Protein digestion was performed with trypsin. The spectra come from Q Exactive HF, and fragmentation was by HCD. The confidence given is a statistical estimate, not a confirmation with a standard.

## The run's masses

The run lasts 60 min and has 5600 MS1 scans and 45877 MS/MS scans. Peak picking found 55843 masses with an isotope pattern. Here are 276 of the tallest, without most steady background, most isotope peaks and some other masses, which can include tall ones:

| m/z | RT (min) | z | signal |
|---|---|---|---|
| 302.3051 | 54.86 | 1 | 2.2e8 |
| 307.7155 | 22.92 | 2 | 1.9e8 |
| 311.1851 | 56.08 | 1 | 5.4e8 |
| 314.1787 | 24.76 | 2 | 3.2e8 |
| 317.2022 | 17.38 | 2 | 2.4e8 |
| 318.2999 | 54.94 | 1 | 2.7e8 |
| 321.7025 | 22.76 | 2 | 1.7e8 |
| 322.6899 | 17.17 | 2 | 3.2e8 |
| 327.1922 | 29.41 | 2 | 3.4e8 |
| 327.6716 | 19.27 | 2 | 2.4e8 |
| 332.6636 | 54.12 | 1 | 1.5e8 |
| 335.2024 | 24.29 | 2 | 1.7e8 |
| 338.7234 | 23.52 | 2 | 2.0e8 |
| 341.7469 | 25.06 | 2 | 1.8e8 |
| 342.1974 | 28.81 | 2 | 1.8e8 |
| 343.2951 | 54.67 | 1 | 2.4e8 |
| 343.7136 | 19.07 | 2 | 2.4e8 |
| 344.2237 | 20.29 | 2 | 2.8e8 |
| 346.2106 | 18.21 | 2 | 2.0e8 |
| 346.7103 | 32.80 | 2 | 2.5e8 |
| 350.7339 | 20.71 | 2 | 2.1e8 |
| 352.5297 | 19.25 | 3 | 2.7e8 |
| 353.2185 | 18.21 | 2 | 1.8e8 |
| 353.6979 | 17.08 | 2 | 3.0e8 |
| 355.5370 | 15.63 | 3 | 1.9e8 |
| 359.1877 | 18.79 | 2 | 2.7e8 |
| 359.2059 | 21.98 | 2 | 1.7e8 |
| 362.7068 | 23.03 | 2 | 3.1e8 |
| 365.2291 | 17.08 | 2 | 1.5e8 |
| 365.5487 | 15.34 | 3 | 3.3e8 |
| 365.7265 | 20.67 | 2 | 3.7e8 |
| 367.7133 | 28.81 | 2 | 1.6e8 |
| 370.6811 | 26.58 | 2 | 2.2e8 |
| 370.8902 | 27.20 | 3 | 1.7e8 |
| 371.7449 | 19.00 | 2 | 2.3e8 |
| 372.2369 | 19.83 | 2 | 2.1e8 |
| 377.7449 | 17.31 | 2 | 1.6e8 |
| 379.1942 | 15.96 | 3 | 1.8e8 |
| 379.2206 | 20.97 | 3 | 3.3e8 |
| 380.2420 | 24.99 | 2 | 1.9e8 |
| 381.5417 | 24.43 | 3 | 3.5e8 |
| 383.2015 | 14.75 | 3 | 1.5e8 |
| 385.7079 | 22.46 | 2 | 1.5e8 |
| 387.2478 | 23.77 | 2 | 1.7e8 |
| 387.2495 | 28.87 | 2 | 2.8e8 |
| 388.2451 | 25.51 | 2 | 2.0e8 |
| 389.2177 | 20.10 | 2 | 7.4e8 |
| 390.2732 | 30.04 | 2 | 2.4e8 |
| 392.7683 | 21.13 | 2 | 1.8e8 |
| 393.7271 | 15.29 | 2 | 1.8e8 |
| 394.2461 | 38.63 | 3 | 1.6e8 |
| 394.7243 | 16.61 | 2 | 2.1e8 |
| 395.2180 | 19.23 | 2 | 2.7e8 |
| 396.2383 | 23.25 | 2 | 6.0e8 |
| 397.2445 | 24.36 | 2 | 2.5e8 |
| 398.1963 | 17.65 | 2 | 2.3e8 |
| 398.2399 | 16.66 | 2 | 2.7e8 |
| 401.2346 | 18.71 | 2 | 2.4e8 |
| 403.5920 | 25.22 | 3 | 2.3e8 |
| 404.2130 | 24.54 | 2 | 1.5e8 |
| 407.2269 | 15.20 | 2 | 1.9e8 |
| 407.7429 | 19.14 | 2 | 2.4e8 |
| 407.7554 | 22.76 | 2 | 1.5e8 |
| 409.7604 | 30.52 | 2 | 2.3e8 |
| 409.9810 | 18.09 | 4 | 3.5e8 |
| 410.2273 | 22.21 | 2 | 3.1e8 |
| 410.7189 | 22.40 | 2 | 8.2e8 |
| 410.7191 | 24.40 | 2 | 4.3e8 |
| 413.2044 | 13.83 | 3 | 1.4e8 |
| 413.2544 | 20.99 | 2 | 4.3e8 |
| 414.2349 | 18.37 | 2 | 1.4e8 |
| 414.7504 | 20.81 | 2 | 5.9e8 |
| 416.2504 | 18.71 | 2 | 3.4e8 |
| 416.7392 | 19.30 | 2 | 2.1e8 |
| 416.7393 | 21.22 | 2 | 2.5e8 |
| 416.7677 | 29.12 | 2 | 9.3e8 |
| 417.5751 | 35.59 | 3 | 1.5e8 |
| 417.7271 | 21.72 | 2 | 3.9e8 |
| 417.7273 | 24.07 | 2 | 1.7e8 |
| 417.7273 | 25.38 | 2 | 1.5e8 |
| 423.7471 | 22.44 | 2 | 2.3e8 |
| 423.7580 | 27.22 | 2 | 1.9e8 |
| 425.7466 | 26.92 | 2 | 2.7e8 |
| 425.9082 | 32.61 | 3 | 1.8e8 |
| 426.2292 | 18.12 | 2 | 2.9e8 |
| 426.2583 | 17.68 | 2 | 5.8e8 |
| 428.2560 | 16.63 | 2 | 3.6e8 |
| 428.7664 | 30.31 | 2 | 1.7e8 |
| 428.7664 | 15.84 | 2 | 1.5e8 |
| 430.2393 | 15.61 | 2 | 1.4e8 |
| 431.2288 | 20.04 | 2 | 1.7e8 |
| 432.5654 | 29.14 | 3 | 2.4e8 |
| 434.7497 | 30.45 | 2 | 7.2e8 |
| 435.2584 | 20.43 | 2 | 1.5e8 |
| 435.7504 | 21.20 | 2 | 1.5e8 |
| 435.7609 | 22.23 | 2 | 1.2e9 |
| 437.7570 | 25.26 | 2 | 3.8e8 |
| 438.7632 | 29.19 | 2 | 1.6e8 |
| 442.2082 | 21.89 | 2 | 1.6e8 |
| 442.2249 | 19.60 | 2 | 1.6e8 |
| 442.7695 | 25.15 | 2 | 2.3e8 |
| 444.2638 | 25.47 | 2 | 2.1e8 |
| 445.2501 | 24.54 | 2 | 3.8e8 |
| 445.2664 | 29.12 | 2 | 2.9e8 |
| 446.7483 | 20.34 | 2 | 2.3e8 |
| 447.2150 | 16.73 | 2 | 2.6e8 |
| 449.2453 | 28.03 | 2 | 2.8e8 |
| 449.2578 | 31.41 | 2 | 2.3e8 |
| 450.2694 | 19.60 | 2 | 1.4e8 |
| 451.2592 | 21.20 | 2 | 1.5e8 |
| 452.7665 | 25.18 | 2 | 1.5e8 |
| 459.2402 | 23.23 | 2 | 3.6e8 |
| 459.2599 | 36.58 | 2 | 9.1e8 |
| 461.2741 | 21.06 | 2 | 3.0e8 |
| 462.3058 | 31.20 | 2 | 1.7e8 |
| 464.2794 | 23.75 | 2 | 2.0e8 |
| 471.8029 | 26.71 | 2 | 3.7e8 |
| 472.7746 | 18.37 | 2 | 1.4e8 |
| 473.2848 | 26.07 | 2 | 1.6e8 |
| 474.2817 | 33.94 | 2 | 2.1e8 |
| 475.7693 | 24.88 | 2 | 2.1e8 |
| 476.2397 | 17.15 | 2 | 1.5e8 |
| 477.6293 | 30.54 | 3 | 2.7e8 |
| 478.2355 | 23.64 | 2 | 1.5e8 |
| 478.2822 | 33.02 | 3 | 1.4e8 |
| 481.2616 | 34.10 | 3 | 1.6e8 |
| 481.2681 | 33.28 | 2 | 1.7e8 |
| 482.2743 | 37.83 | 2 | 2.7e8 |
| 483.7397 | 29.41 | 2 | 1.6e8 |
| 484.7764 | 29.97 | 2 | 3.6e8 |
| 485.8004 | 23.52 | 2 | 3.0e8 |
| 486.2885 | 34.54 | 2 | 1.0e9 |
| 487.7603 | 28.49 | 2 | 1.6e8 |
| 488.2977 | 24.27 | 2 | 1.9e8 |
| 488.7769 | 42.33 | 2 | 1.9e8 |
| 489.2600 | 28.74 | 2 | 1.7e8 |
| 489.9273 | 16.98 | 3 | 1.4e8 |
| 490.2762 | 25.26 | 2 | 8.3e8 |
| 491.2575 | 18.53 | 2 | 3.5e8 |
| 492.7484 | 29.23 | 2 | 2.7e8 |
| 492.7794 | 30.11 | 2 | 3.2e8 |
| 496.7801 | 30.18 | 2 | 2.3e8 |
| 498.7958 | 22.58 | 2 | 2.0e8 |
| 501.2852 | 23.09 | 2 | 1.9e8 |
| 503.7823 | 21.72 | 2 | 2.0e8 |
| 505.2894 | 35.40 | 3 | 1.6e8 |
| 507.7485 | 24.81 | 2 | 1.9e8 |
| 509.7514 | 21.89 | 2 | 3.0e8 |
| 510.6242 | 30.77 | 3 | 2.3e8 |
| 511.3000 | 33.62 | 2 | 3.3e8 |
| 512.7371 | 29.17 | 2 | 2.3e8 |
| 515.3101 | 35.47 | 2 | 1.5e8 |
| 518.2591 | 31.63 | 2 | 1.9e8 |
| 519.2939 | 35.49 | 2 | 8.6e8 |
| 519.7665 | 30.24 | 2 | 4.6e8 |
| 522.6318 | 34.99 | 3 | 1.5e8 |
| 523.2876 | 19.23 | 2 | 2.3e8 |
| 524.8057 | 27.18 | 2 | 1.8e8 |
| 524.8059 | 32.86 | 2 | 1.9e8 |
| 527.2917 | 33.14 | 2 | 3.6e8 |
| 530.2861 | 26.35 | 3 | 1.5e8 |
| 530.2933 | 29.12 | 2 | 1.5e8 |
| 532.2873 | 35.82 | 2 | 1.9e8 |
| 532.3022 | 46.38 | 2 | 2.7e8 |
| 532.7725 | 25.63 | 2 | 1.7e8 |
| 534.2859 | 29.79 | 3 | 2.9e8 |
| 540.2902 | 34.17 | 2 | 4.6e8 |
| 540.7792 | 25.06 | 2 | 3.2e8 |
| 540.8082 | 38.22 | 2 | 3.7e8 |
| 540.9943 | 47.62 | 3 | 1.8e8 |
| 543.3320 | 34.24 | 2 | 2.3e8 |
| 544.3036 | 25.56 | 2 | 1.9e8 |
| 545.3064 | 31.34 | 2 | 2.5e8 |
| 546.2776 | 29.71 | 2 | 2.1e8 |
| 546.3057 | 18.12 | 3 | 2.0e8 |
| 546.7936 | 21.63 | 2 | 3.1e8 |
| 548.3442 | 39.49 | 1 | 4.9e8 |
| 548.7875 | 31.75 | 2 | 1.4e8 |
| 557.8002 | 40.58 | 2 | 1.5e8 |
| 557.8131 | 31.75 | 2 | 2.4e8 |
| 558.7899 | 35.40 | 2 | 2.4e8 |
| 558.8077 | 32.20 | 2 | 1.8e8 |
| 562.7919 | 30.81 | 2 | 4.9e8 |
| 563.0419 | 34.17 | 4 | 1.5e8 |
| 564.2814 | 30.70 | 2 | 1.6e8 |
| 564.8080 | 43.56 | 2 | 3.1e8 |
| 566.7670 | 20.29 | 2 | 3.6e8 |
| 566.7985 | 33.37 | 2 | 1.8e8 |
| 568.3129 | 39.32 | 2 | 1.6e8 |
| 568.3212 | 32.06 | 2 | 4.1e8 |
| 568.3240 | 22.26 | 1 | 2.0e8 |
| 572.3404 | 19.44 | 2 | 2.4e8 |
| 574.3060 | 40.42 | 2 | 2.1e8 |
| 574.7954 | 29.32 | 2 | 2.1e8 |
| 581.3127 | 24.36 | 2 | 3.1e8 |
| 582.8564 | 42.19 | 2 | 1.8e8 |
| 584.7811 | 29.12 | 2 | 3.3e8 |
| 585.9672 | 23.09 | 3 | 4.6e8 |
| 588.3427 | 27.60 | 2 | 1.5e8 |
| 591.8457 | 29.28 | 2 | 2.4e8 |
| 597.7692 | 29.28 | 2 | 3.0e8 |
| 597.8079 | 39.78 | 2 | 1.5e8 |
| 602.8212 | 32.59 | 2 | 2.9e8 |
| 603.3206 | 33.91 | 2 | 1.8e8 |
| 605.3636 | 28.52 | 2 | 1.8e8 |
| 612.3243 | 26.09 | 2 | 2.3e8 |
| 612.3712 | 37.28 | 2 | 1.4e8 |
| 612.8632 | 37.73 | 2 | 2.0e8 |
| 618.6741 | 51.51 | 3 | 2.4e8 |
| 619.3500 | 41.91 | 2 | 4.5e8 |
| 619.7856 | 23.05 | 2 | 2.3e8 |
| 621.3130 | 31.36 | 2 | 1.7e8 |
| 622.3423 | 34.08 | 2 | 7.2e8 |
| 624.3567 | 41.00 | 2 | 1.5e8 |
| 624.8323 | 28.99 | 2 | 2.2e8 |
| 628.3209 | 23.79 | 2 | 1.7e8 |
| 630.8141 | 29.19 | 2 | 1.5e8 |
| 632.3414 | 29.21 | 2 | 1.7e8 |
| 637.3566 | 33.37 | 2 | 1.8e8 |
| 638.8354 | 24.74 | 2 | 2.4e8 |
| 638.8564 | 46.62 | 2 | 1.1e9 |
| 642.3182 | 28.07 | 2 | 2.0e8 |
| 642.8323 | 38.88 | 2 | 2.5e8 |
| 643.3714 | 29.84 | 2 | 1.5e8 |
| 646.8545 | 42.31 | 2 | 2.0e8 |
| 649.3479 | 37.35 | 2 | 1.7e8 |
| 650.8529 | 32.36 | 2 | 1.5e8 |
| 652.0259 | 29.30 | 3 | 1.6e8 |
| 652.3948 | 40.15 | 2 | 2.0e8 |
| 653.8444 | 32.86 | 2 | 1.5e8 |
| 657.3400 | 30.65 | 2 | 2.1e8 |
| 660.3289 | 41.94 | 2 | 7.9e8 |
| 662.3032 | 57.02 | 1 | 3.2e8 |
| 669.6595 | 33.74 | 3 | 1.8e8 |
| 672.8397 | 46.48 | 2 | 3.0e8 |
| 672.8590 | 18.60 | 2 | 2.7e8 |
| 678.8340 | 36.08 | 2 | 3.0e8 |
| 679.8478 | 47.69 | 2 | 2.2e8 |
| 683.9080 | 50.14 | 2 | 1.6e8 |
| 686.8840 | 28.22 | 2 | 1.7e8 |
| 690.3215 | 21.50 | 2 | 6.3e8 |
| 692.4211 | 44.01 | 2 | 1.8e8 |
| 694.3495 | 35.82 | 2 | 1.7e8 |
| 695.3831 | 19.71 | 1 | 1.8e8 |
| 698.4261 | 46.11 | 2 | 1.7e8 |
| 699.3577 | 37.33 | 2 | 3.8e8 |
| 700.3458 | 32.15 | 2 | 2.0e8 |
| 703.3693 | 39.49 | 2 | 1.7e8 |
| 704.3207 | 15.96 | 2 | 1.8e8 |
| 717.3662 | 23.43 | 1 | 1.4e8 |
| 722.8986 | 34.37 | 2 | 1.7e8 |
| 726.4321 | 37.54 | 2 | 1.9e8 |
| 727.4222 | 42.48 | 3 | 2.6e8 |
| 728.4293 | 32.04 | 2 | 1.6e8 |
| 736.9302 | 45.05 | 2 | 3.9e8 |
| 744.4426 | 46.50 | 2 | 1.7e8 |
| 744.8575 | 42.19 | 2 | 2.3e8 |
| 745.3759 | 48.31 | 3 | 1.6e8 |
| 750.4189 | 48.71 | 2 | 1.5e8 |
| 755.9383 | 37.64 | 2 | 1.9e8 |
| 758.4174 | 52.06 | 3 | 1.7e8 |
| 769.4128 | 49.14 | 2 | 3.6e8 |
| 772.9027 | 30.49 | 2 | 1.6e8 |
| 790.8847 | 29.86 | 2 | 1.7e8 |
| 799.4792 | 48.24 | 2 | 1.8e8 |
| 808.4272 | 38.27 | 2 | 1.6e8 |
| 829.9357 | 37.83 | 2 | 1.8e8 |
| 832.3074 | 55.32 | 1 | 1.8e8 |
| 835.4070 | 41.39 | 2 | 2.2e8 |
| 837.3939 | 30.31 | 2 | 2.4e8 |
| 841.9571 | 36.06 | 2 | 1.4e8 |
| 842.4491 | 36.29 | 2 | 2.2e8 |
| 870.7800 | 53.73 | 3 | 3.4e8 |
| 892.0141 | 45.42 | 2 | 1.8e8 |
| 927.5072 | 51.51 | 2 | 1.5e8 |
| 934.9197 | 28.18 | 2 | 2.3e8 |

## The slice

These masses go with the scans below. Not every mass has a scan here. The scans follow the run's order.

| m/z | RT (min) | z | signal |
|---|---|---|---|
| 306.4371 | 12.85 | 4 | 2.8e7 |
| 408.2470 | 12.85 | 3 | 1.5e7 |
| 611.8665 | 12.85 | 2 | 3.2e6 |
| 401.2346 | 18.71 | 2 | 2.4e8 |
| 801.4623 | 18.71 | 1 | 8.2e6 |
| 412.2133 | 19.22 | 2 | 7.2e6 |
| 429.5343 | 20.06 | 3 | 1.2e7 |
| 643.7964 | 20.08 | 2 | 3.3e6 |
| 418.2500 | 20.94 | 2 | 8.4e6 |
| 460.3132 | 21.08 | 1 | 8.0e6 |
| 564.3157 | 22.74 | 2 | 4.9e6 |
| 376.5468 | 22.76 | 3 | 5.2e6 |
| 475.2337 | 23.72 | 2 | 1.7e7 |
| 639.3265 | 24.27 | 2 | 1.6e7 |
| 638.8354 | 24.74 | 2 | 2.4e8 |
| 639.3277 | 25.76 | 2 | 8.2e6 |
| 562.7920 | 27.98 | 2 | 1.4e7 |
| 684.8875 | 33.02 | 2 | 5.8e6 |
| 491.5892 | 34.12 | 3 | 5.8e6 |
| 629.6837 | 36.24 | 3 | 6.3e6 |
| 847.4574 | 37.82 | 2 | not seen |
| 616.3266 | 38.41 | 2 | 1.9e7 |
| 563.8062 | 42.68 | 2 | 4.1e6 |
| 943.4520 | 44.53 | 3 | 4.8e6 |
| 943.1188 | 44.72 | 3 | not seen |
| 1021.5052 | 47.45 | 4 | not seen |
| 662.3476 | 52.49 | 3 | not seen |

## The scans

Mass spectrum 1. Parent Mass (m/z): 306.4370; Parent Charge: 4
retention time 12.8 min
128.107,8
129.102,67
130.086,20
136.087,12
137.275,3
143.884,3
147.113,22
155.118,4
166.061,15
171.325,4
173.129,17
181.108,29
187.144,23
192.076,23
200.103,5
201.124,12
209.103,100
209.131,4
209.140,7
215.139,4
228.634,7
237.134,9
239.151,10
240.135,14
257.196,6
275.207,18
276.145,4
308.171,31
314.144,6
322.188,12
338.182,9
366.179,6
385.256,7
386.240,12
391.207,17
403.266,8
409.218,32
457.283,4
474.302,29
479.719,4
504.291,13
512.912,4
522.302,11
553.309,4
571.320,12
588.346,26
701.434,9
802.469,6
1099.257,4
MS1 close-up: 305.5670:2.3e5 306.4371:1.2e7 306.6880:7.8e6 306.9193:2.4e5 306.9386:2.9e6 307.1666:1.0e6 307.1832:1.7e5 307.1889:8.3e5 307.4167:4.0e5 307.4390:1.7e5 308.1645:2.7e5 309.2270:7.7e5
Labelled peaks: 147.113 -> y1; 275.207 -> y2; 403.266 -> y3; 474.302 -> y4; 588.346 -> y5; 701.434 -> y6; 322.188 -> b3; 522.302 -> b5; 129.102 -> y1-H2O; 130.086 -> y1-NH3; 257.196 -> y2-H2O; 385.256 -> y3-H2O; 386.240 -> y3-NH3; 571.320 -> y5-NH3; 504.291 -> b5-H2O; 308.171 -> internal AHV; 314.144 -> internal NAQ; 338.182 -> internal HVT; 409.218 -> internal AHVT
Best candidate: IAHVTLNAQKK
Estimated probability: 99%

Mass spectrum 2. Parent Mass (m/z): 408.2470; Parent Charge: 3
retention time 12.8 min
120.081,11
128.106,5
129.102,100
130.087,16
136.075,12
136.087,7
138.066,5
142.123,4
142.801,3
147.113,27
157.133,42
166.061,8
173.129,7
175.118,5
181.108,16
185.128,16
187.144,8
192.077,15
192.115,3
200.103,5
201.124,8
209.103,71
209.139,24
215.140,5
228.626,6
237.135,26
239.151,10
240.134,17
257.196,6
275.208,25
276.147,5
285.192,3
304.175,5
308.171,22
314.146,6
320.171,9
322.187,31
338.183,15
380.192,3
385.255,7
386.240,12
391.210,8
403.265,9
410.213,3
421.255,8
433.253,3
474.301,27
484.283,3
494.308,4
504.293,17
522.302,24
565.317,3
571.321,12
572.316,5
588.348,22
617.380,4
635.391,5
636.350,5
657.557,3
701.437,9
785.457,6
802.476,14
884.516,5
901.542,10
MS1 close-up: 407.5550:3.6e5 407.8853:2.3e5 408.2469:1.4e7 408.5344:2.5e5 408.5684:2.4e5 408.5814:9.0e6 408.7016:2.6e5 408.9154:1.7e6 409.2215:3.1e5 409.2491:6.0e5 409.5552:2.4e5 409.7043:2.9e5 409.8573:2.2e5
The same neutral mass as scan 1, in a different charge state and at about the same time. Shared peaks include scan 1's b3, b5, y1, y2, y3, y4, y5 and y6.
Labelled peaks: 147.113 -> y1; 275.208 -> y2; 403.265 -> y3; 474.301 -> y4; 588.348 -> y5; 701.437 -> y6; 802.476 -> y7; 901.542 -> y8; 185.128 -> b2; 322.187 -> b3; 421.255 -> b4; 522.302 -> b5; 635.391 -> b6; 129.102 -> y1-H2O; 130.087 -> y1-NH3; 257.196 -> y2-H2O; 385.255 -> y3-H2O; 386.240 -> y3-NH3; 571.321 -> y5-NH3; 785.457 -> y7-NH3; 884.516 -> y8-NH3; 304.175 -> b3-H2O; 504.293 -> b5-H2O; 617.380 -> b6-H2O; 157.133 -> a2; 494.308 -> a5; 173.129 -> internal VT-CO; 181.108 -> internal AH-CO; 187.144 -> internal TL-CO; 200.103 -> internal AQ; 201.124 -> internal VT; 209.103 -> internal AH; 209.139 -> internal HV-CO; 215.140 -> internal TL; 237.135 -> internal HV; 308.171 -> internal AHV; 314.146 -> internal NAQ; 320.171 -> internal HVT-H2O; 338.183 -> internal HVT
Best candidate: IAHVTLNAQKK
Estimated probability: 99%

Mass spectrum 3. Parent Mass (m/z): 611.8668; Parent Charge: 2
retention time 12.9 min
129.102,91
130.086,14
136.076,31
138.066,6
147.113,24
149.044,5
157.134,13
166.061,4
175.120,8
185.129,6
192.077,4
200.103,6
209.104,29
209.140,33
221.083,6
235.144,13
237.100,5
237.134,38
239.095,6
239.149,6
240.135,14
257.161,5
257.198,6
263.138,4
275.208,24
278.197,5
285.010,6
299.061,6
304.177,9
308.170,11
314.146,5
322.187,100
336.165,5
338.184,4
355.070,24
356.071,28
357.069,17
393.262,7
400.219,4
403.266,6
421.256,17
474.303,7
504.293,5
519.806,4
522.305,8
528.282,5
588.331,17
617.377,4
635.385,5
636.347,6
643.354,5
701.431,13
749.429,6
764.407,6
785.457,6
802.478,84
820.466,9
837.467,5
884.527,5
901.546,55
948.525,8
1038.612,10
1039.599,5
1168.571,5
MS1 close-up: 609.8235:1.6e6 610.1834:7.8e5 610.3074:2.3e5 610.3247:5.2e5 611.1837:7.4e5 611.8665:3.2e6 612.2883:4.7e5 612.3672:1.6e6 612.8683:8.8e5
Same neutral mass as scan 2, in a different charge state and at about the same time. The peaks in common include scan 2's b6, y1, y2, y3, y4, y6, y7 and y8.
Labelled peaks: 147.113 -> y1; 275.208 -> y2; 403.266 -> y3; 474.303 -> y4; 701.431 -> y6; 802.478 -> y7; 901.546 -> y8; 1038.612 -> y9; 519.806 -> y9^2; 185.129 -> b2; 322.187 -> b3; 421.256 -> b4; 522.305 -> b5; 635.385 -> b6; 749.429 -> b7; 820.466 -> b8; 948.525 -> b9; 129.102 -> y1-H2O; 130.086 -> y1-NH3; 257.198 -> y2-H2O; 785.457 -> y7-NH3; 884.527 -> y8-NH3; 304.177 -> b3-H2O; 504.293 -> b5-H2O; 617.377 -> b6-H2O; 157.134 -> a2; 393.262 -> a4; 200.103 -> internal AQ; 209.104 -> internal AH; 209.140 -> internal HV-CO; 237.134 -> internal HV; 257.161 -> internal QK; 308.170 -> internal AHV; 314.146 -> internal NAQ; 338.184 -> internal HVT; 400.219 -> internal TLNA
Best candidate: IAHVTLNAQKK
Estimated probability: 99%

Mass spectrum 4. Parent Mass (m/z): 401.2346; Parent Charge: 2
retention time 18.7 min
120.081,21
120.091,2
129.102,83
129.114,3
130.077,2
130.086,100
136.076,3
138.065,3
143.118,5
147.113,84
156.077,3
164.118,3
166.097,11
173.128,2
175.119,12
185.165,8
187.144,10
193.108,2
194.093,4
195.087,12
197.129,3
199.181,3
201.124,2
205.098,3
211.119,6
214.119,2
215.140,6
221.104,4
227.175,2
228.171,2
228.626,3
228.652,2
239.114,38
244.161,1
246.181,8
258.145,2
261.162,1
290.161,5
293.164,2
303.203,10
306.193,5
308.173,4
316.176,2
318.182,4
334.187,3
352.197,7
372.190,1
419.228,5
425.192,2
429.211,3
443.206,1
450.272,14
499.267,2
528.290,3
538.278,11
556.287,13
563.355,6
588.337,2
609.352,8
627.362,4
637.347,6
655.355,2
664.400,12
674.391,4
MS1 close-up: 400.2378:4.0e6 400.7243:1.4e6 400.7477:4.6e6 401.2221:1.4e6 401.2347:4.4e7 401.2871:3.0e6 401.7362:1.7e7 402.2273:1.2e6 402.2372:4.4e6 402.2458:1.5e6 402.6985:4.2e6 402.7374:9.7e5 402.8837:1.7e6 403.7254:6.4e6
Labelled peaks: 147.113 -> y1; 246.181 -> y2; 303.203 -> y3; 450.272 -> y4; 563.355 -> y5; 664.400 -> y6; 239.114 -> b2; 352.197 -> b3; 499.267 -> b4; 556.287 -> b5; 655.355 -> b6; 129.102 -> y1-H2O; 130.086 -> y1-NH3; 228.171 -> y2-H2O; 221.104 -> b2-H2O; 334.187 -> b3-H2O; 538.278 -> b5-H2O; 637.347 -> b6-H2O; 211.119 -> a2; 528.290 -> a5; 627.362 -> a6; 187.144 -> internal TI-CO; 197.129 -> internal TI-H2O; 205.098 -> internal FG; 215.140 -> internal TI; 318.182 -> internal IFG; 419.228 -> internal TIFG; 120.081 -> imm. F
Best candidate: HTIFGVK
Estimated probability: 99%

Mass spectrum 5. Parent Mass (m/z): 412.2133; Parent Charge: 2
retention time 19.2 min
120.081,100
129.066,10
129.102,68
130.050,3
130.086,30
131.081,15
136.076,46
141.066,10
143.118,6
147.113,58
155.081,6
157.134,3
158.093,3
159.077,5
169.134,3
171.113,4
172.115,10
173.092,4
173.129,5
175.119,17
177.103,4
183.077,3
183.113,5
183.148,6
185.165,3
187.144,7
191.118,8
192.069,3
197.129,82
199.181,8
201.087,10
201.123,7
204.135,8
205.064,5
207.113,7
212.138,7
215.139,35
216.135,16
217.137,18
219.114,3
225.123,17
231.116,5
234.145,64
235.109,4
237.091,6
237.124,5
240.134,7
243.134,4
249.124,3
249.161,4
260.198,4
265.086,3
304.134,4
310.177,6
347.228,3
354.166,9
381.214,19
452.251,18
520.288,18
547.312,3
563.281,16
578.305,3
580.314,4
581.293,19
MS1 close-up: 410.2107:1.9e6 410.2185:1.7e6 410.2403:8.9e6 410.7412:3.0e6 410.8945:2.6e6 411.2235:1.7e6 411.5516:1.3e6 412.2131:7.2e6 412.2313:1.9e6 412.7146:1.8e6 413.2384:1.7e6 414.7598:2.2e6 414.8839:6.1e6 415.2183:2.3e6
Labelled peaks: 147.113 -> y1; 234.145 -> y2; 381.214 -> y3; 452.251 -> y4; 581.293 -> y5; 243.134 -> b2; 129.102 -> y1-H2O; 130.086 -> y1-NH3; 216.135 -> y2-H2O; 563.281 -> y5-H2O; 225.123 -> b2-H2O; 354.166 -> b3-H2O; 215.139 -> a2; 173.092 -> internal EA-CO; 183.077 -> internal EA-H2O; 191.118 -> internal AF-CO; 201.087 -> internal EA; 207.113 -> internal FS-CO; 219.114 -> internal AF; 235.109 -> internal FS; 120.081 -> imm. F
Best candidate: ELEAFSK
Estimated probability: 85%

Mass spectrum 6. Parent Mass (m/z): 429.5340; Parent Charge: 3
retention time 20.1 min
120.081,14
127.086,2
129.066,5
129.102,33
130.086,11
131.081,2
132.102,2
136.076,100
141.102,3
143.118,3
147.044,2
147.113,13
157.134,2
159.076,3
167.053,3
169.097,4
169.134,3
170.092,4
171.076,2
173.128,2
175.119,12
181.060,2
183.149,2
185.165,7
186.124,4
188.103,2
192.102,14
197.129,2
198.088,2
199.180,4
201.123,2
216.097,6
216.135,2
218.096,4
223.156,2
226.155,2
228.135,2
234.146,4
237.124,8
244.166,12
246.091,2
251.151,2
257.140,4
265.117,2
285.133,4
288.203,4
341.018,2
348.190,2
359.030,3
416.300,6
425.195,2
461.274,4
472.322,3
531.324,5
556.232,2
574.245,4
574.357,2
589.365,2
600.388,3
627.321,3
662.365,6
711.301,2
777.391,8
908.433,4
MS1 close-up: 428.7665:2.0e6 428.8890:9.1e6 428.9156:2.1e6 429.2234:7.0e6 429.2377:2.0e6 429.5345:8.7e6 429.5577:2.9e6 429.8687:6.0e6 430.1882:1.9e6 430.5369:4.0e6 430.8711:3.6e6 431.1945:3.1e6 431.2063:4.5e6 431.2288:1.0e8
Labelled peaks: 175.119 -> y1; 288.203 -> y2; 416.300 -> y3; 531.324 -> y4; 662.365 -> y5; 777.391 -> y6; 908.433 -> y7; 265.117 -> b2; 237.124 -> a2; 136.076 -> imm. Y
Best candidate: YTNMDMDKLR
Estimated probability: 99%
Looks chimeric with: HFGTMHILNSK/3 at m/z 428.89, with 147.113 -> y1; 234.146 -> y2; 285.133 -> b2; 348.190 -> y3; 461.274 -> y4; 574.245 -> b5; 574.357 -> y5; 711.301 -> b6

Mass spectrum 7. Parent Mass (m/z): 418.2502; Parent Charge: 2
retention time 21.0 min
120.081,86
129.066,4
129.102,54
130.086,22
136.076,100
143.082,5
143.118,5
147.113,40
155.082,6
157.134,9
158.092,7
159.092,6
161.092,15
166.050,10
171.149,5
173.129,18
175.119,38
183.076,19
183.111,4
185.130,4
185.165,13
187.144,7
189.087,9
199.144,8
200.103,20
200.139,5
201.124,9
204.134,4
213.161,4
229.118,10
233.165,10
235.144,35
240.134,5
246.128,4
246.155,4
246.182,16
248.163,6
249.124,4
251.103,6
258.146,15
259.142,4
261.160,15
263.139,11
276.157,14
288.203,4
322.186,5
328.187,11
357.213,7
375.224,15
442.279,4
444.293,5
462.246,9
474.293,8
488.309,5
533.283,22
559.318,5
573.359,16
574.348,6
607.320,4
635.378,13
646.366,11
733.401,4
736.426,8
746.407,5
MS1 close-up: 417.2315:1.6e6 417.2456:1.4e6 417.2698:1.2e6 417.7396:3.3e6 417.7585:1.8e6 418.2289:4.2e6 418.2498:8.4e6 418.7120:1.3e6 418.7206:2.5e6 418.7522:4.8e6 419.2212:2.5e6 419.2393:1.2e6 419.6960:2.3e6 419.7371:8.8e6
Labelled peaks: 147.113 -> y1; 246.182 -> y2; 375.224 -> y3; 474.293 -> y4; 573.359 -> y5; 736.426 -> y6; 263.139 -> b2; 129.102 -> y1-H2O; 130.086 -> y1-NH3; 357.213 -> y3-H2O; 235.144 -> a2; 328.187 -> internal VVE; 136.076 -> imm. Y
Best candidate: VYVVEVK
Estimated probability: 99%

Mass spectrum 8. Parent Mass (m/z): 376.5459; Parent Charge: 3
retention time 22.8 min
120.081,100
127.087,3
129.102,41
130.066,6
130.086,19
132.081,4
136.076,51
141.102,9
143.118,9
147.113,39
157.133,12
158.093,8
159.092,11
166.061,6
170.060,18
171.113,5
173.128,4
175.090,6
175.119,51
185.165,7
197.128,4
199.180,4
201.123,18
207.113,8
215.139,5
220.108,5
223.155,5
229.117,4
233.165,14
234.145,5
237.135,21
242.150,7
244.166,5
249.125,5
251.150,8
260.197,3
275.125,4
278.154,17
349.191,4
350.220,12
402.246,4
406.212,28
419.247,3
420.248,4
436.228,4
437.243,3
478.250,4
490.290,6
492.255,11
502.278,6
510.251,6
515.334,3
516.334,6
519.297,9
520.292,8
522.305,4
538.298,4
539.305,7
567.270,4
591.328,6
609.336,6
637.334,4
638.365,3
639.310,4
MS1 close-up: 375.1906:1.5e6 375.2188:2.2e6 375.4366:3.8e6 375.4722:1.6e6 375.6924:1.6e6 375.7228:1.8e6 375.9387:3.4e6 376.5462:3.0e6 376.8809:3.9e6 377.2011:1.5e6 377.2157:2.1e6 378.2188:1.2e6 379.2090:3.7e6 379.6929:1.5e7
Labelled peaks: 147.113 -> y1; 278.154 -> y2; 349.191 -> y3; 406.212 -> y4; 519.297 -> y5; 237.135 -> b2; 350.220 -> b3; 538.298 -> b5; 609.336 -> b6; 129.102 -> y1-H2O; 130.086 -> y1-NH3; 520.292 -> b5-H2O; 591.328 -> b6-H2O; 242.150 -> internal ALG
Best candidate: VHLSTALGAMK
Estimated probability: 99%

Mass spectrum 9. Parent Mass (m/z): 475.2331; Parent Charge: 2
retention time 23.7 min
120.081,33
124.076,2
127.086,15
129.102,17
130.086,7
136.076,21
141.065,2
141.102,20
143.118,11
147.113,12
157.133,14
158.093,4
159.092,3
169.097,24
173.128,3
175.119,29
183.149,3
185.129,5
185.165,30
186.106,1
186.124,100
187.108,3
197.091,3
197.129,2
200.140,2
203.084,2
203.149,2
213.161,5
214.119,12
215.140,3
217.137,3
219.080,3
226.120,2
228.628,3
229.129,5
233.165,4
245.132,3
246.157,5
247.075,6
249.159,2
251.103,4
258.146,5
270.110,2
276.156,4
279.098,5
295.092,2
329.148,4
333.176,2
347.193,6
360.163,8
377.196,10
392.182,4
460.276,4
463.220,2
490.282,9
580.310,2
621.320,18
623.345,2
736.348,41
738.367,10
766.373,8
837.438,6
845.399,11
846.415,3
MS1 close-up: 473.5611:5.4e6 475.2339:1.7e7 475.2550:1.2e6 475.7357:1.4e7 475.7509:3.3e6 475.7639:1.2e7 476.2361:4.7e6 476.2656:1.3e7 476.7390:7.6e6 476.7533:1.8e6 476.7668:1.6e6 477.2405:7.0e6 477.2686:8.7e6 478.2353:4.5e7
Labelled peaks: 175.119 -> y1; 246.157 -> y2; 377.196 -> y3; 490.282 -> y4; 621.320 -> y5; 736.348 -> y6; 214.119 -> b2; 329.148 -> b3; 158.093 -> y1-NH3; 229.129 -> y2-NH3; 197.091 -> b2-NH3; 186.124 -> a2; 203.084 -> internal MA; 217.137 -> internal MI-CO; 219.080 -> internal DM-CO; 245.132 -> internal MI; 247.075 -> internal DM
Best candidate: NVDMIMAR
Estimated probability: 99%
Looks chimeric with: IVDYLAEK/2 at m/z 475.76, with 147.113 -> y1; 213.161 -> b2; 276.156 -> y2; 347.193 -> y3; 460.276 -> y4; 623.345 -> y5; 738.367 -> y6; 837.438 -> y7

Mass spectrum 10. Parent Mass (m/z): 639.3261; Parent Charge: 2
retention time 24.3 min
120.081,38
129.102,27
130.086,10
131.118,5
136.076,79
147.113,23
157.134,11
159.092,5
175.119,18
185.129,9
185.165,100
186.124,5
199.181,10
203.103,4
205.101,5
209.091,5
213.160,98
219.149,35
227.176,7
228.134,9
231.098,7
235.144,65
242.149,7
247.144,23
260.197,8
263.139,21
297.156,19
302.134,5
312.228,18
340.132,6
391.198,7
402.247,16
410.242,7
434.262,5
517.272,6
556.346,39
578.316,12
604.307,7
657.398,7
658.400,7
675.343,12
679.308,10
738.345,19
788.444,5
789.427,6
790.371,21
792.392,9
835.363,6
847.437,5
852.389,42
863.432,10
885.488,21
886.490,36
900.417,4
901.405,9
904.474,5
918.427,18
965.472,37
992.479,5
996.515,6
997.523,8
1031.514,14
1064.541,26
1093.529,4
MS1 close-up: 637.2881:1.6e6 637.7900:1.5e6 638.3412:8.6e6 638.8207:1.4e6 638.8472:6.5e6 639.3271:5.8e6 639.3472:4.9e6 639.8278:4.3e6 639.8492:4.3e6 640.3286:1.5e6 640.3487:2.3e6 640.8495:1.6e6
Labelled peaks: 175.119 -> y1; 402.247 -> y3; 517.272 -> y4; 604.307 -> y5; 675.343 -> y6; 790.371 -> y7; 918.427 -> y8; 1031.514 -> y9; 247.144 -> b2; 900.417 -> y8-H2O; 901.405 -> y8-NH3; 219.149 -> a2; 120.081 -> imm. F
Best candidate: FVIQDASN[Deamidated]NIR
Estimated probability: 98%

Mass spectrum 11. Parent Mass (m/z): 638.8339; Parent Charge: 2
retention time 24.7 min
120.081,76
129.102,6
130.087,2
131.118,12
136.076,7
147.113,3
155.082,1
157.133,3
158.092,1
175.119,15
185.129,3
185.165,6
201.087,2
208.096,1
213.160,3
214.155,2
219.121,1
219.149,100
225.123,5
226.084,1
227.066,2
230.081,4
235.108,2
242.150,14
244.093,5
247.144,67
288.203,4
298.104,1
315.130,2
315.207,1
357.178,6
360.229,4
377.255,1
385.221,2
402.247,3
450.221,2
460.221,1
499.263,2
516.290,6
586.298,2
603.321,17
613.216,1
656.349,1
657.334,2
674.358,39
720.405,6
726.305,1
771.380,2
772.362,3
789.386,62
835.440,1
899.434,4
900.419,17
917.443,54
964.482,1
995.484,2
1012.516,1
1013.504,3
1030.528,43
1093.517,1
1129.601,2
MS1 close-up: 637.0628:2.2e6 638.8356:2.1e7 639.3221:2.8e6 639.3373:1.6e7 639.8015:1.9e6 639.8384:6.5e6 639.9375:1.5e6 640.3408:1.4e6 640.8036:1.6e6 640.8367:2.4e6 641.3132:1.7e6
Compared with scan 10, this peptide measures about 0.98 Da lighter. Recurring here: that scan's b2, y1 and y3. Moved by the same mass: scan 10's y4 to 516.290, y7 to 789.386, y8 to 917.443, y9 to 1030.528.
Labelled peaks: 175.119 -> y1; 288.203 -> y2; 402.247 -> y3; 516.290 -> y4; 789.386 -> y7; 917.443 -> y8; 1030.528 -> y9; 1129.601 -> y10; 247.144 -> b2; 360.229 -> b3; 603.321 -> b5; 674.358 -> b6; 158.092 -> y1-NH3; 385.221 -> y3-NH3; 499.263 -> y4-NH3; 771.380 -> y7-H2O; 772.362 -> y7-NH3; 899.434 -> y8-H2O; 900.419 -> y8-NH3; 450.221 -> y8-H2O^2; 1012.516 -> y9-H2O; 1013.504 -> y9-NH3; 219.149 -> a2; 185.165 -> internal VI-CO; 213.160 -> internal VI; 214.155 -> internal IQ-CO; 242.150 -> internal IQ; 244.093 -> internal QD; 315.130 -> internal QDA; 357.178 -> internal IQD; 120.081 -> imm. F
Best candidate: FVIQDASNNIR
Estimated probability: 99%

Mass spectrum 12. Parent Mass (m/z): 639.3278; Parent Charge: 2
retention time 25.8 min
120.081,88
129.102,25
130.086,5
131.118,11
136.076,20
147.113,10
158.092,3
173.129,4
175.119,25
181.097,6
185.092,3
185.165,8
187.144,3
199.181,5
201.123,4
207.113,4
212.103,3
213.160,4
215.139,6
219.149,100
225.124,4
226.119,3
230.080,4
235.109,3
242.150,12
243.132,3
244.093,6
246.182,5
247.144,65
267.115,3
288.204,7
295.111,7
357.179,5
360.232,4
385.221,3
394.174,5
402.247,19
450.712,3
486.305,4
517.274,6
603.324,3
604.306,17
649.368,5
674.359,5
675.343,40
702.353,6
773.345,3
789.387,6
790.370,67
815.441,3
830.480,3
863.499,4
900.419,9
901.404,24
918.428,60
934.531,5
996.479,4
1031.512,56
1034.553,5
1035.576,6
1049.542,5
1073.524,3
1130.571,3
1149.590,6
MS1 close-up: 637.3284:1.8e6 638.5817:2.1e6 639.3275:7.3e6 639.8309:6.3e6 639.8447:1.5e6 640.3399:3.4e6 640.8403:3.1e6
Same precursor as scan 10. Shared peaks include scan 10's y1, y3, y4, y5, y6, y7, y8 and y9.
Labelled peaks: 175.119 -> y1; 288.204 -> y2; 402.247 -> y3; 517.274 -> y4; 604.306 -> y5; 675.343 -> y6; 790.370 -> y7; 918.428 -> y8; 1031.512 -> y9; 247.144 -> b2; 360.232 -> b3; 158.092 -> y1-NH3; 385.221 -> y3-NH3; 773.345 -> y7-NH3; 900.419 -> y8-H2O; 901.404 -> y8-NH3; 450.712 -> y8-H2O^2; 219.149 -> a2; 185.165 -> internal VI-CO; 213.160 -> internal VI; 242.150 -> internal IQ; 244.093 -> internal QD; 357.179 -> internal IQD; 120.081 -> imm. F
Best candidate: FVIQDASN[Deamidated]NIR
Estimated probability: 99%

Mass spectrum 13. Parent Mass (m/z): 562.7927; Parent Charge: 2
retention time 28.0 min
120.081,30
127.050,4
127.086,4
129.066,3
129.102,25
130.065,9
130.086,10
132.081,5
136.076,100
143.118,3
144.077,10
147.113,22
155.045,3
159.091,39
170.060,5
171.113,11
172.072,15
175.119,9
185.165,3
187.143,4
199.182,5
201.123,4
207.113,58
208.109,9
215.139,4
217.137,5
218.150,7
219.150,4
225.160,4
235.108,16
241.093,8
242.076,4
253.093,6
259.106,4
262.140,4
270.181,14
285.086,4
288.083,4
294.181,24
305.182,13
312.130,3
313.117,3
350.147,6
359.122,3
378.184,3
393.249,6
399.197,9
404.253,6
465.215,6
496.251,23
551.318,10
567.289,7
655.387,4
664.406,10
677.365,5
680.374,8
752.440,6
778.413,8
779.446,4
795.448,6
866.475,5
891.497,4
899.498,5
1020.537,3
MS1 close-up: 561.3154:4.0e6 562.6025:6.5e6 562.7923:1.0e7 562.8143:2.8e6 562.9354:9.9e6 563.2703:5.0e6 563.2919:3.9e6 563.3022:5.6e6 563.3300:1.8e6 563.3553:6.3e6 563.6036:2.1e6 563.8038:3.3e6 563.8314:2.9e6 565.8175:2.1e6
Labelled peaks: 147.113 -> y1; 218.150 -> y2; 305.182 -> y3; 404.253 -> y4; 551.318 -> y5; 664.406 -> y6; 795.448 -> y7; 866.475 -> y8; 172.072 -> b2; 259.106 -> b3; 129.102 -> y1-H2O; 130.086 -> y1-NH3; 201.123 -> y2-NH3; 778.413 -> y7-NH3; 155.045 -> b2-NH3; 241.093 -> b3-H2O; 242.076 -> b3-NH3; 312.130 -> b4-H2O; 313.117 -> b4-NH3; 144.077 -> a2; 120.081 -> imm. F
Best candidate: NGSAMLFVSAK
Estimated probability: 99%
Looks chimeric with: AYWDDGAQVLAPHDK/3 at m/z 562.60, with 235.108 -> b2; 262.140 -> y2; 399.197 -> y3; 496.251 -> y4; 567.289 -> y5; 680.374 -> y6; 779.446 -> y7

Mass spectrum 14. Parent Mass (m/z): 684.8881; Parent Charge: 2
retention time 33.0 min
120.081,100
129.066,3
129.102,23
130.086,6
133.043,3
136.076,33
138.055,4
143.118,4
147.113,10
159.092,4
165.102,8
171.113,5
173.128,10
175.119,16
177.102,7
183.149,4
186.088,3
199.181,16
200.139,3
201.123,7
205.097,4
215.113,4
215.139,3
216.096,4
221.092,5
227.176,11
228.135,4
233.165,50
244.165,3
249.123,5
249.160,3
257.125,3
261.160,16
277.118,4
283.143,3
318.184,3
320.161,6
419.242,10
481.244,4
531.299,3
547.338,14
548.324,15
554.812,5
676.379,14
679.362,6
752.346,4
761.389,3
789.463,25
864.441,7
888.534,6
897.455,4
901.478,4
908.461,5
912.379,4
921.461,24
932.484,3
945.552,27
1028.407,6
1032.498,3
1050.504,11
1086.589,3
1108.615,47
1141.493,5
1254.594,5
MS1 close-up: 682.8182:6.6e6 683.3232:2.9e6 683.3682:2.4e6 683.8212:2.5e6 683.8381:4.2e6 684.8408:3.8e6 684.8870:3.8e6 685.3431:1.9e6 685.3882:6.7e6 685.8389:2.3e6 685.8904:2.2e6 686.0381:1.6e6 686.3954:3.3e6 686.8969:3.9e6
Labelled peaks: nothing assigned
Best candidate: unknown

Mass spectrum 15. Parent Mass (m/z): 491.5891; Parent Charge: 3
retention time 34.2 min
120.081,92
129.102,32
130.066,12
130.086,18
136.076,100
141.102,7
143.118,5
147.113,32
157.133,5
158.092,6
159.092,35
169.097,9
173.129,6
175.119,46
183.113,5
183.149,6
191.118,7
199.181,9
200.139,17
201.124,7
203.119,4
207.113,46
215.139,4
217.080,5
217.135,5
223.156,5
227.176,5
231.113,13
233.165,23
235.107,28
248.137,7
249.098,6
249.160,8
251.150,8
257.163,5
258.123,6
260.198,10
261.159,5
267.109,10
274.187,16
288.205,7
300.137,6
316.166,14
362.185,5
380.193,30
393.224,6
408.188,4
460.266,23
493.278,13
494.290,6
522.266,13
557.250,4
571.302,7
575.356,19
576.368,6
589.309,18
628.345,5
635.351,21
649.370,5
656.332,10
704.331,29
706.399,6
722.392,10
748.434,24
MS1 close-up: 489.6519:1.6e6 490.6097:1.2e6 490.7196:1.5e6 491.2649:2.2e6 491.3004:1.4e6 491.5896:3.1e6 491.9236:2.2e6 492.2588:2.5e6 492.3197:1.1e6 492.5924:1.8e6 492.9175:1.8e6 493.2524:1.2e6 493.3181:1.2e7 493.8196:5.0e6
Labelled peaks: 175.119 -> y1; 274.187 -> y2; 460.266 -> y3; 589.309 -> y4; 704.331 -> y5; 380.193 -> b3; 493.278 -> b4; 158.092 -> y1-NH3; 257.163 -> y2-NH3; 571.302 -> y4-H2O; 362.185 -> b3-H2O; 215.139 -> a2; 136.076 -> imm. Y; 159.092 -> imm. W
Best candidate: IEHLYLDEWVR
Estimated probability: 99%

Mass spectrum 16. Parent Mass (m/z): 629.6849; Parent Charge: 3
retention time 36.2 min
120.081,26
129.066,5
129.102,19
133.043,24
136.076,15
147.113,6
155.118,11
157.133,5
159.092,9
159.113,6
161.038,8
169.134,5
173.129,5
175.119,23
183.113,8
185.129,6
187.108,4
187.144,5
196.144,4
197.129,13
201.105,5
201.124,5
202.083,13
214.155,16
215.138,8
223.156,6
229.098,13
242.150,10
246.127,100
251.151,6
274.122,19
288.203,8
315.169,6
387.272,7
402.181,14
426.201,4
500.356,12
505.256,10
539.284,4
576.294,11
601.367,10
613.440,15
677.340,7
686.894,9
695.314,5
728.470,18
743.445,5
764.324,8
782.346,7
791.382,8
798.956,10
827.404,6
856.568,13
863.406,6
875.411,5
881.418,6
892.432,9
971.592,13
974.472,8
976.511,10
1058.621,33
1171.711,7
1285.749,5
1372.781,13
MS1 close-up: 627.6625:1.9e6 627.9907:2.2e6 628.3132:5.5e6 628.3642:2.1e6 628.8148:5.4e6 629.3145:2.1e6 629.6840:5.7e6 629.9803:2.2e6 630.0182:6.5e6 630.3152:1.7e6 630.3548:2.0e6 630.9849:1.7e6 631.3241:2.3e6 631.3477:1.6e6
Labelled peaks: 175.119 -> y1; 288.203 -> y2; 387.272 -> y3; 500.356 -> y4; 613.440 -> y5; 728.470 -> y6; 856.568 -> y7; 971.592 -> y8; 1058.621 -> y9; 1171.711 -> y10; 1285.749 -> y11; 1372.781 -> y12; 686.894 -> y12^2; 274.122 -> b2; 402.181 -> b3; 798.956 -> y14-NH3^2; 133.043 -> a1; 246.127 -> a2; 173.129 -> internal IS-CO; 183.113 -> internal IS-H2O; 201.124 -> internal IS; 202.083 -> internal SN; 214.155 -> internal LQ-CO; 242.150 -> internal LQ; 315.169 -> internal ISN
Best candidate: C[Carbamidomethyl]LQISNLSDKDILVLR
Estimated probability: 99%
Looks chimeric with: HIEWESVLTNTAGC[Carbamidomethyl]LR/3 at m/z 629.31, with 251.151 -> b2; 505.256 -> y4; 576.294 -> y5; 677.340 -> y6; 695.314 -> b5; 782.346 -> b6; 791.382 -> y7; 881.418 -> b7; 892.432 -> y8

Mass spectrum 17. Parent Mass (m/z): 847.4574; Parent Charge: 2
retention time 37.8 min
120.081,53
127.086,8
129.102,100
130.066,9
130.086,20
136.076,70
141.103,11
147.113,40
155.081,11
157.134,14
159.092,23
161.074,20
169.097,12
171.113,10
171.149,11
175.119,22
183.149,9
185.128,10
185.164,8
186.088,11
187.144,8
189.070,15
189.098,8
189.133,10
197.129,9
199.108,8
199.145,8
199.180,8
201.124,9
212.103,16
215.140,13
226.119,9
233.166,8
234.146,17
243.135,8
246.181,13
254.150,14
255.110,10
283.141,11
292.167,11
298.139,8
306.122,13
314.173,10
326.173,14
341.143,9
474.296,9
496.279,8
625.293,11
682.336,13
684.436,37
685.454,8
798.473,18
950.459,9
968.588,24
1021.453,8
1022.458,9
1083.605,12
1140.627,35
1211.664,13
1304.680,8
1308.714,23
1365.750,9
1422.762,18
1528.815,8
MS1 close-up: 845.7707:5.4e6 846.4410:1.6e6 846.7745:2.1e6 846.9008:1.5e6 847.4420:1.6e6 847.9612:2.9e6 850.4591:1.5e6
Labelled peaks: 147.113 -> y1; 246.181 -> y2; 474.296 -> y4; 684.436 -> y6; 798.473 -> y7; 968.588 -> y9; 1083.605 -> y10; 1140.627 -> y11; 1211.664 -> y12; 1308.714 -> y13; 1365.750 -> y14; 1422.762 -> y15; 129.102 -> y1-H2O; 130.086 -> y1-NH3; 254.150 -> b3-H2O; 212.103 -> internal GGP; 226.119 -> internal GPA; 283.141 -> internal GGPA; 326.173 -> internal PLD
Best candidate: GTIGGPAGDGLNPLDIVK
Estimated probability: 99%

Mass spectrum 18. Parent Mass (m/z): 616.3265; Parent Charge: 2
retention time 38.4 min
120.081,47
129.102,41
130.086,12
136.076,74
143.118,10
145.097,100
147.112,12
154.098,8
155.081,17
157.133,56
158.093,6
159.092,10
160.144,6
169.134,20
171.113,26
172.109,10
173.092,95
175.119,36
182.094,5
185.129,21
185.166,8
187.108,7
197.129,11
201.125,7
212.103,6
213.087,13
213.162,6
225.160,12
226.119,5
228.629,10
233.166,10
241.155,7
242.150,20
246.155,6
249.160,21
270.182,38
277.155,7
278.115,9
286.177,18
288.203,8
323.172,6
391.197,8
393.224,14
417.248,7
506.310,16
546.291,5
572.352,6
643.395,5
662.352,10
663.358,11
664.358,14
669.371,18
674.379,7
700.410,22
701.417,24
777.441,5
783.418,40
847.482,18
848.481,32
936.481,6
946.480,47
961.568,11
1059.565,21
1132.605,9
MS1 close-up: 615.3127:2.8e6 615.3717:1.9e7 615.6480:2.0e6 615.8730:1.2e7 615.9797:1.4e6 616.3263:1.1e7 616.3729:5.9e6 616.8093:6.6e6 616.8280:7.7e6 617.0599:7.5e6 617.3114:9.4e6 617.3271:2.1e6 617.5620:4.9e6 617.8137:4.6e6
Labelled peaks: 175.119 -> y1; 246.155 -> y2; 393.224 -> y3; 506.310 -> y4; 669.371 -> y5; 783.418 -> y6; 946.480 -> y7; 1059.565 -> y8; 173.092 -> b2; 286.177 -> b3; 158.093 -> y1-NH3; 155.081 -> b2-H2O; 145.097 -> a2; 157.133 -> internal AL-CO; 185.129 -> internal AL; 249.160 -> internal LY-CO; 277.155 -> internal LY; 278.115 -> internal YN; 391.197 -> internal LYN; 120.081 -> imm. F; 136.076 -> imm. Y
Best candidate: TALYNYLFAR
Estimated probability: 99%

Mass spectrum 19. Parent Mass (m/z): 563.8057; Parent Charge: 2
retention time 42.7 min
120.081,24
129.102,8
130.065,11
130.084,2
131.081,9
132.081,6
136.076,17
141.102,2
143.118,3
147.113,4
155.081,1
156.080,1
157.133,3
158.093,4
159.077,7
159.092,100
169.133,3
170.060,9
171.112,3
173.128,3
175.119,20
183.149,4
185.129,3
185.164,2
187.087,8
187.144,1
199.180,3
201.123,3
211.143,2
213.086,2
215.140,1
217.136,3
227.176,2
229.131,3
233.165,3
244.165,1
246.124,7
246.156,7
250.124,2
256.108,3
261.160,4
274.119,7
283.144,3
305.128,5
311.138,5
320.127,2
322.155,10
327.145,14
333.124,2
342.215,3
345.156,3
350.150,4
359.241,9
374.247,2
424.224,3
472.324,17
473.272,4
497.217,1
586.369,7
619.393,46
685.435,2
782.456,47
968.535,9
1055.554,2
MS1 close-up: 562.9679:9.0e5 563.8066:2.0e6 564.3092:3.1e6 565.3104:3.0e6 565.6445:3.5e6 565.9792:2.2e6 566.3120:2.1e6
Labelled peaks: 175.119 -> y1; 246.156 -> y2; 359.241 -> y3; 472.324 -> y4; 619.393 -> y5; 782.456 -> y6; 968.535 -> y7; 159.077 -> b2; 345.156 -> b3; 158.093 -> y1-NH3; 229.131 -> y2-NH3; 342.215 -> y3-NH3; 327.145 -> b3-H2O; 131.081 -> a2; 157.133 -> internal LA-CO; 185.129 -> internal LA; 199.180 -> internal LL-CO; 227.176 -> internal LL; 233.165 -> internal FL-CO; 246.124 -> internal SW-CO; 256.108 -> internal SW-H2O; 261.160 -> internal FL; 274.119 -> internal SW; 283.144 -> internal YF-CO; 311.138 -> internal YF; 322.155 -> internal WY-CO; 350.150 -> internal WY; 374.247 -> internal FLL; 424.224 -> internal YFL; 497.217 -> internal WYF; 120.081 -> imm. F; 136.076 -> imm. Y; 159.092 -> imm. W
Best candidate: ASWYFLLAR
Estimated probability: 99%

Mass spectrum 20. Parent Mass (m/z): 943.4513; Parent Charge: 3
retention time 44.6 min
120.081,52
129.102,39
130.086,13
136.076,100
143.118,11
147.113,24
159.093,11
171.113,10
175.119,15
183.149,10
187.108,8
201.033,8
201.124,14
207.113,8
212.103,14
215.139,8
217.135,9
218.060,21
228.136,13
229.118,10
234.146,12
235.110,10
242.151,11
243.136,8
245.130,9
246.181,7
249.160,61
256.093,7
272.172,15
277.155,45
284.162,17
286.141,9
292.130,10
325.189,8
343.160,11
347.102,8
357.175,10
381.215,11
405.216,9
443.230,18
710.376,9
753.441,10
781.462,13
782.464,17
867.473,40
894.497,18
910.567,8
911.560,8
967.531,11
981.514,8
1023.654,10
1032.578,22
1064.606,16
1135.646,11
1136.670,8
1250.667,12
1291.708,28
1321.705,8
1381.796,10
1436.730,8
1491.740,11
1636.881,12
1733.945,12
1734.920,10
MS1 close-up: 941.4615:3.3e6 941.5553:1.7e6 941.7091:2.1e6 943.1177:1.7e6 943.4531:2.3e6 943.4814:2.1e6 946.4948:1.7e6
Labelled peaks: 147.113 -> y1; 234.146 -> y2; 381.215 -> y3; 753.441 -> y6; 967.531 -> y8; 1291.708 -> y11; 1636.881 -> y14; 1733.945 -> y15; 867.473 -> y15^2; 218.060 -> b2; 347.102 -> b3; 129.102 -> y1-H2O; 130.086 -> y1-NH3; 325.189 -> internal PNI; 343.160 -> internal NDL; 443.230 -> internal PPFT; 120.081 -> imm. F; 136.076 -> imm. Y
Best candidate: GC[Carbamidomethyl]EQNDLNYPPFTPNIVDKLMFSK with an M+1 precursor
Estimated probability: 75%
Close rivals: GC[Carbamidomethyl]EQN[Deamidated]DLNYPPFTPNIVDKLMFSK, 5%

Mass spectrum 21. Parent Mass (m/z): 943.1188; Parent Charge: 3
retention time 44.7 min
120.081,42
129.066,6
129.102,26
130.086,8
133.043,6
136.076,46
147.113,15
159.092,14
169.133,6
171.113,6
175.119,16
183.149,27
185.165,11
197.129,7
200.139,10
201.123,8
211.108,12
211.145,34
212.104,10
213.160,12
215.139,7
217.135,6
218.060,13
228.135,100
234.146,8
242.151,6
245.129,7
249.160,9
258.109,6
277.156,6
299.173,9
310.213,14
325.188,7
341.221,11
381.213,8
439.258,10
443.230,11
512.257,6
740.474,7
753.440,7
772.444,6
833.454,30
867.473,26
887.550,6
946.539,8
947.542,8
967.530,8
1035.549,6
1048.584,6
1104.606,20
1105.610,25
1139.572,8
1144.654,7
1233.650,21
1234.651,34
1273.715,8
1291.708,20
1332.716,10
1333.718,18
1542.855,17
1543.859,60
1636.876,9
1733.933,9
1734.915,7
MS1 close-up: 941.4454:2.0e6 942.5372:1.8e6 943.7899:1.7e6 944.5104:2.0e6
Labelled peaks: 147.113 -> y1; 234.146 -> y2; 381.213 -> y3; 512.257 -> y4; 753.440 -> y6; 967.530 -> y8; 1291.708 -> y11; 1636.876 -> y14; 1733.933 -> y15; 867.473 -> y15^2; 218.060 -> b2; 129.102 -> y1-H2O; 130.086 -> y1-NH3; 1273.715 -> y11-H2O; 325.188 -> internal PNI; 443.230 -> internal PPFT; 120.081 -> imm. F; 133.043 -> imm. C(cam); 136.076 -> imm. Y
Best candidate: GC[Carbamidomethyl]EQNDLNYPPFTPNIVDKLMFSK
Estimated probability: 90%

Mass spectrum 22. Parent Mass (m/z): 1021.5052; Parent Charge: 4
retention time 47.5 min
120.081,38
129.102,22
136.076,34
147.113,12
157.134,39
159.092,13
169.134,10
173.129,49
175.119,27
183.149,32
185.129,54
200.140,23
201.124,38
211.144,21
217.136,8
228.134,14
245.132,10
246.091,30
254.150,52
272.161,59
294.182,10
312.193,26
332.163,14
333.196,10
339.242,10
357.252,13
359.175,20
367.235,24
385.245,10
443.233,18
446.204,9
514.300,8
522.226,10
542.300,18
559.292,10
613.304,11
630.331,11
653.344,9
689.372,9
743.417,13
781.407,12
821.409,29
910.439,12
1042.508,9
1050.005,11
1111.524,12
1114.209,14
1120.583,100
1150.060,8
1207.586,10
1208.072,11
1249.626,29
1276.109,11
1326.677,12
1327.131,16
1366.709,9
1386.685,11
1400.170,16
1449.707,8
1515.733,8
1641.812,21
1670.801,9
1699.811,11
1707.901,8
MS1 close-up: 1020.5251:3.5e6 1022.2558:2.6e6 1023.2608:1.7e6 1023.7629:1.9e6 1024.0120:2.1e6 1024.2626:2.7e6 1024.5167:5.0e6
Labelled peaks: 175.119 -> y1; 653.344 -> y5; 781.407 -> y6; 910.439 -> y7; 1120.583 -> y9; 1249.626 -> y10; 1386.685 -> y11; 1641.812 -> y14; 821.409 -> y14^2; 1050.005 -> y19^2; 1150.060 -> y21^2; 1207.586 -> y22^2; 1276.109 -> y23^2; 1400.170 -> y25^2; 1449.707 -> y26^2; 1670.801 -> y30^2; 1114.209 -> y30^3; 185.129 -> b2; 272.161 -> b3; 385.245 -> b4; 630.331 -> b6; 743.417 -> b7; 254.150 -> b3-H2O; 367.235 -> b4-H2O; 613.304 -> b6-NH3; 157.134 -> a2; 357.252 -> a4; 173.129 -> internal SL-CO; 183.149 -> internal LP-CO; 200.140 -> internal NL-CO; 201.124 -> internal SL; 211.144 -> internal LP; 217.136 -> internal LM-CO; 228.134 -> internal NL; 245.132 -> internal LM; 246.091 -> internal MN; 294.182 -> internal PIT-H2O; 312.193 -> internal PIT; 332.163 -> internal SLM; 359.175 -> internal LMN; 443.233 -> internal PITM; 542.300 -> internal PITMV; 689.372 -> internal PITMVF; 120.081 -> imm. F; 136.076 -> imm. Y
Best candidate: LASLMNLPITMVFTHDSIGVGEDGPTHEPIEQYAMLR
Estimated probability: 99%

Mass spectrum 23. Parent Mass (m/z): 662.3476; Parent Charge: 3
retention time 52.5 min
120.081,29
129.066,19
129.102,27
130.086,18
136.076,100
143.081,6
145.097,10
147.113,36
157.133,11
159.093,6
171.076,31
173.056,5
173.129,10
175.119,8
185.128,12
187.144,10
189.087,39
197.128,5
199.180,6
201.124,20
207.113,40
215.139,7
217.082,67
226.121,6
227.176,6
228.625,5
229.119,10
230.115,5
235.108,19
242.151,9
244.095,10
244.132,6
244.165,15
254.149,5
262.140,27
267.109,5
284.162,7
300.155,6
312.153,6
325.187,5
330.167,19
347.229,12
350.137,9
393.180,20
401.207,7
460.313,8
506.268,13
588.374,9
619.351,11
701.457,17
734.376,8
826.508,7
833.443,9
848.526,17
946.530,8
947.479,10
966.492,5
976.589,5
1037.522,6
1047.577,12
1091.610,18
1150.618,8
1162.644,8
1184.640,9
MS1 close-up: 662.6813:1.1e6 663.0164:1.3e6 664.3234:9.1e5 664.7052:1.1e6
Labelled peaks: 147.113 -> y1; 262.140 -> y2; 393.180 -> y3; 506.268 -> y4; 619.351 -> y5; 734.376 -> y6; 833.443 -> y7; 946.530 -> y8; 1047.577 -> y9; 1184.640 -> y10; 217.082 -> b2; 330.167 -> b3; 401.207 -> b4; 129.102 -> y1-H2O; 130.086 -> y1-NH3; 244.132 -> y2-H2O; 312.153 -> b3-H2O; 189.087 -> a2; 230.115 -> internal AAS; 300.155 -> internal DLA
Best candidate: TDLAASLEHTIVDILMDK
Estimated probability: 99%

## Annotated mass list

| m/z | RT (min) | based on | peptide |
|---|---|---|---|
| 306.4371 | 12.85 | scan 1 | IAHVTLNAQKK |
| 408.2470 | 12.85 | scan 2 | IAHVTLNAQKK |
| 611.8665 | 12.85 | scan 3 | IAHVTLNAQKK |
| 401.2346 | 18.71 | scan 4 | HTIFGVK |
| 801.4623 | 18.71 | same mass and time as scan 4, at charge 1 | HTIFGVK |
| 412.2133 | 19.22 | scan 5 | ELEAFSK |
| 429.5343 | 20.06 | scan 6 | YTNMDMDKLR |
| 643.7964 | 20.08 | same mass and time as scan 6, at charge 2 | YTNMDMDKLR |
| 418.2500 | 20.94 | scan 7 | VYVVEVK |
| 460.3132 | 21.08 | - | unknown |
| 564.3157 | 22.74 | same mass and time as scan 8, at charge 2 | VHLSTALGAMK |
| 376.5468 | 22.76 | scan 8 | VHLSTALGAMK |
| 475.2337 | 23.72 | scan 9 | NVDMIMAR |
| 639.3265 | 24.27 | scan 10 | FVIQDASN[Deamidated]NIR |
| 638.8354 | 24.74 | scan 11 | FVIQDASNNIR |
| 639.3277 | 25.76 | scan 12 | FVIQDASN[Deamidated]NIR |
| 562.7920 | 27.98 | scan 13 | NGSAMLFVSAK |
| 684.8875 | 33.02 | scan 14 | unknown |
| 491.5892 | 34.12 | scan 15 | IEHLYLDEWVR |
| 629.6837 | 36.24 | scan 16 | C[Carbamidomethyl]LQISNLSDKDILVLR |
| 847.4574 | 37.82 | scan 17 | GTIGGPAGDGLNPLDIVK |
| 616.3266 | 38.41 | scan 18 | TALYNYLFAR |
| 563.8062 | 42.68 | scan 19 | ASWYFLLAR |
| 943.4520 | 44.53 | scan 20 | GC[Carbamidomethyl]EQNDLNYPPFTPNIVDKLMFSK with an M+1 precursor (uncertain) |
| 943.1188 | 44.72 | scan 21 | GC[Carbamidomethyl]EQNDLNYPPFTPNIVDKLMFSK |
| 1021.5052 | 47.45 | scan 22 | LASLMNLPITMVFTHDSIGVGEDGPTHEPIEQYAMLR |
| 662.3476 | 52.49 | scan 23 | TDLAASLEHTIVDILMDK |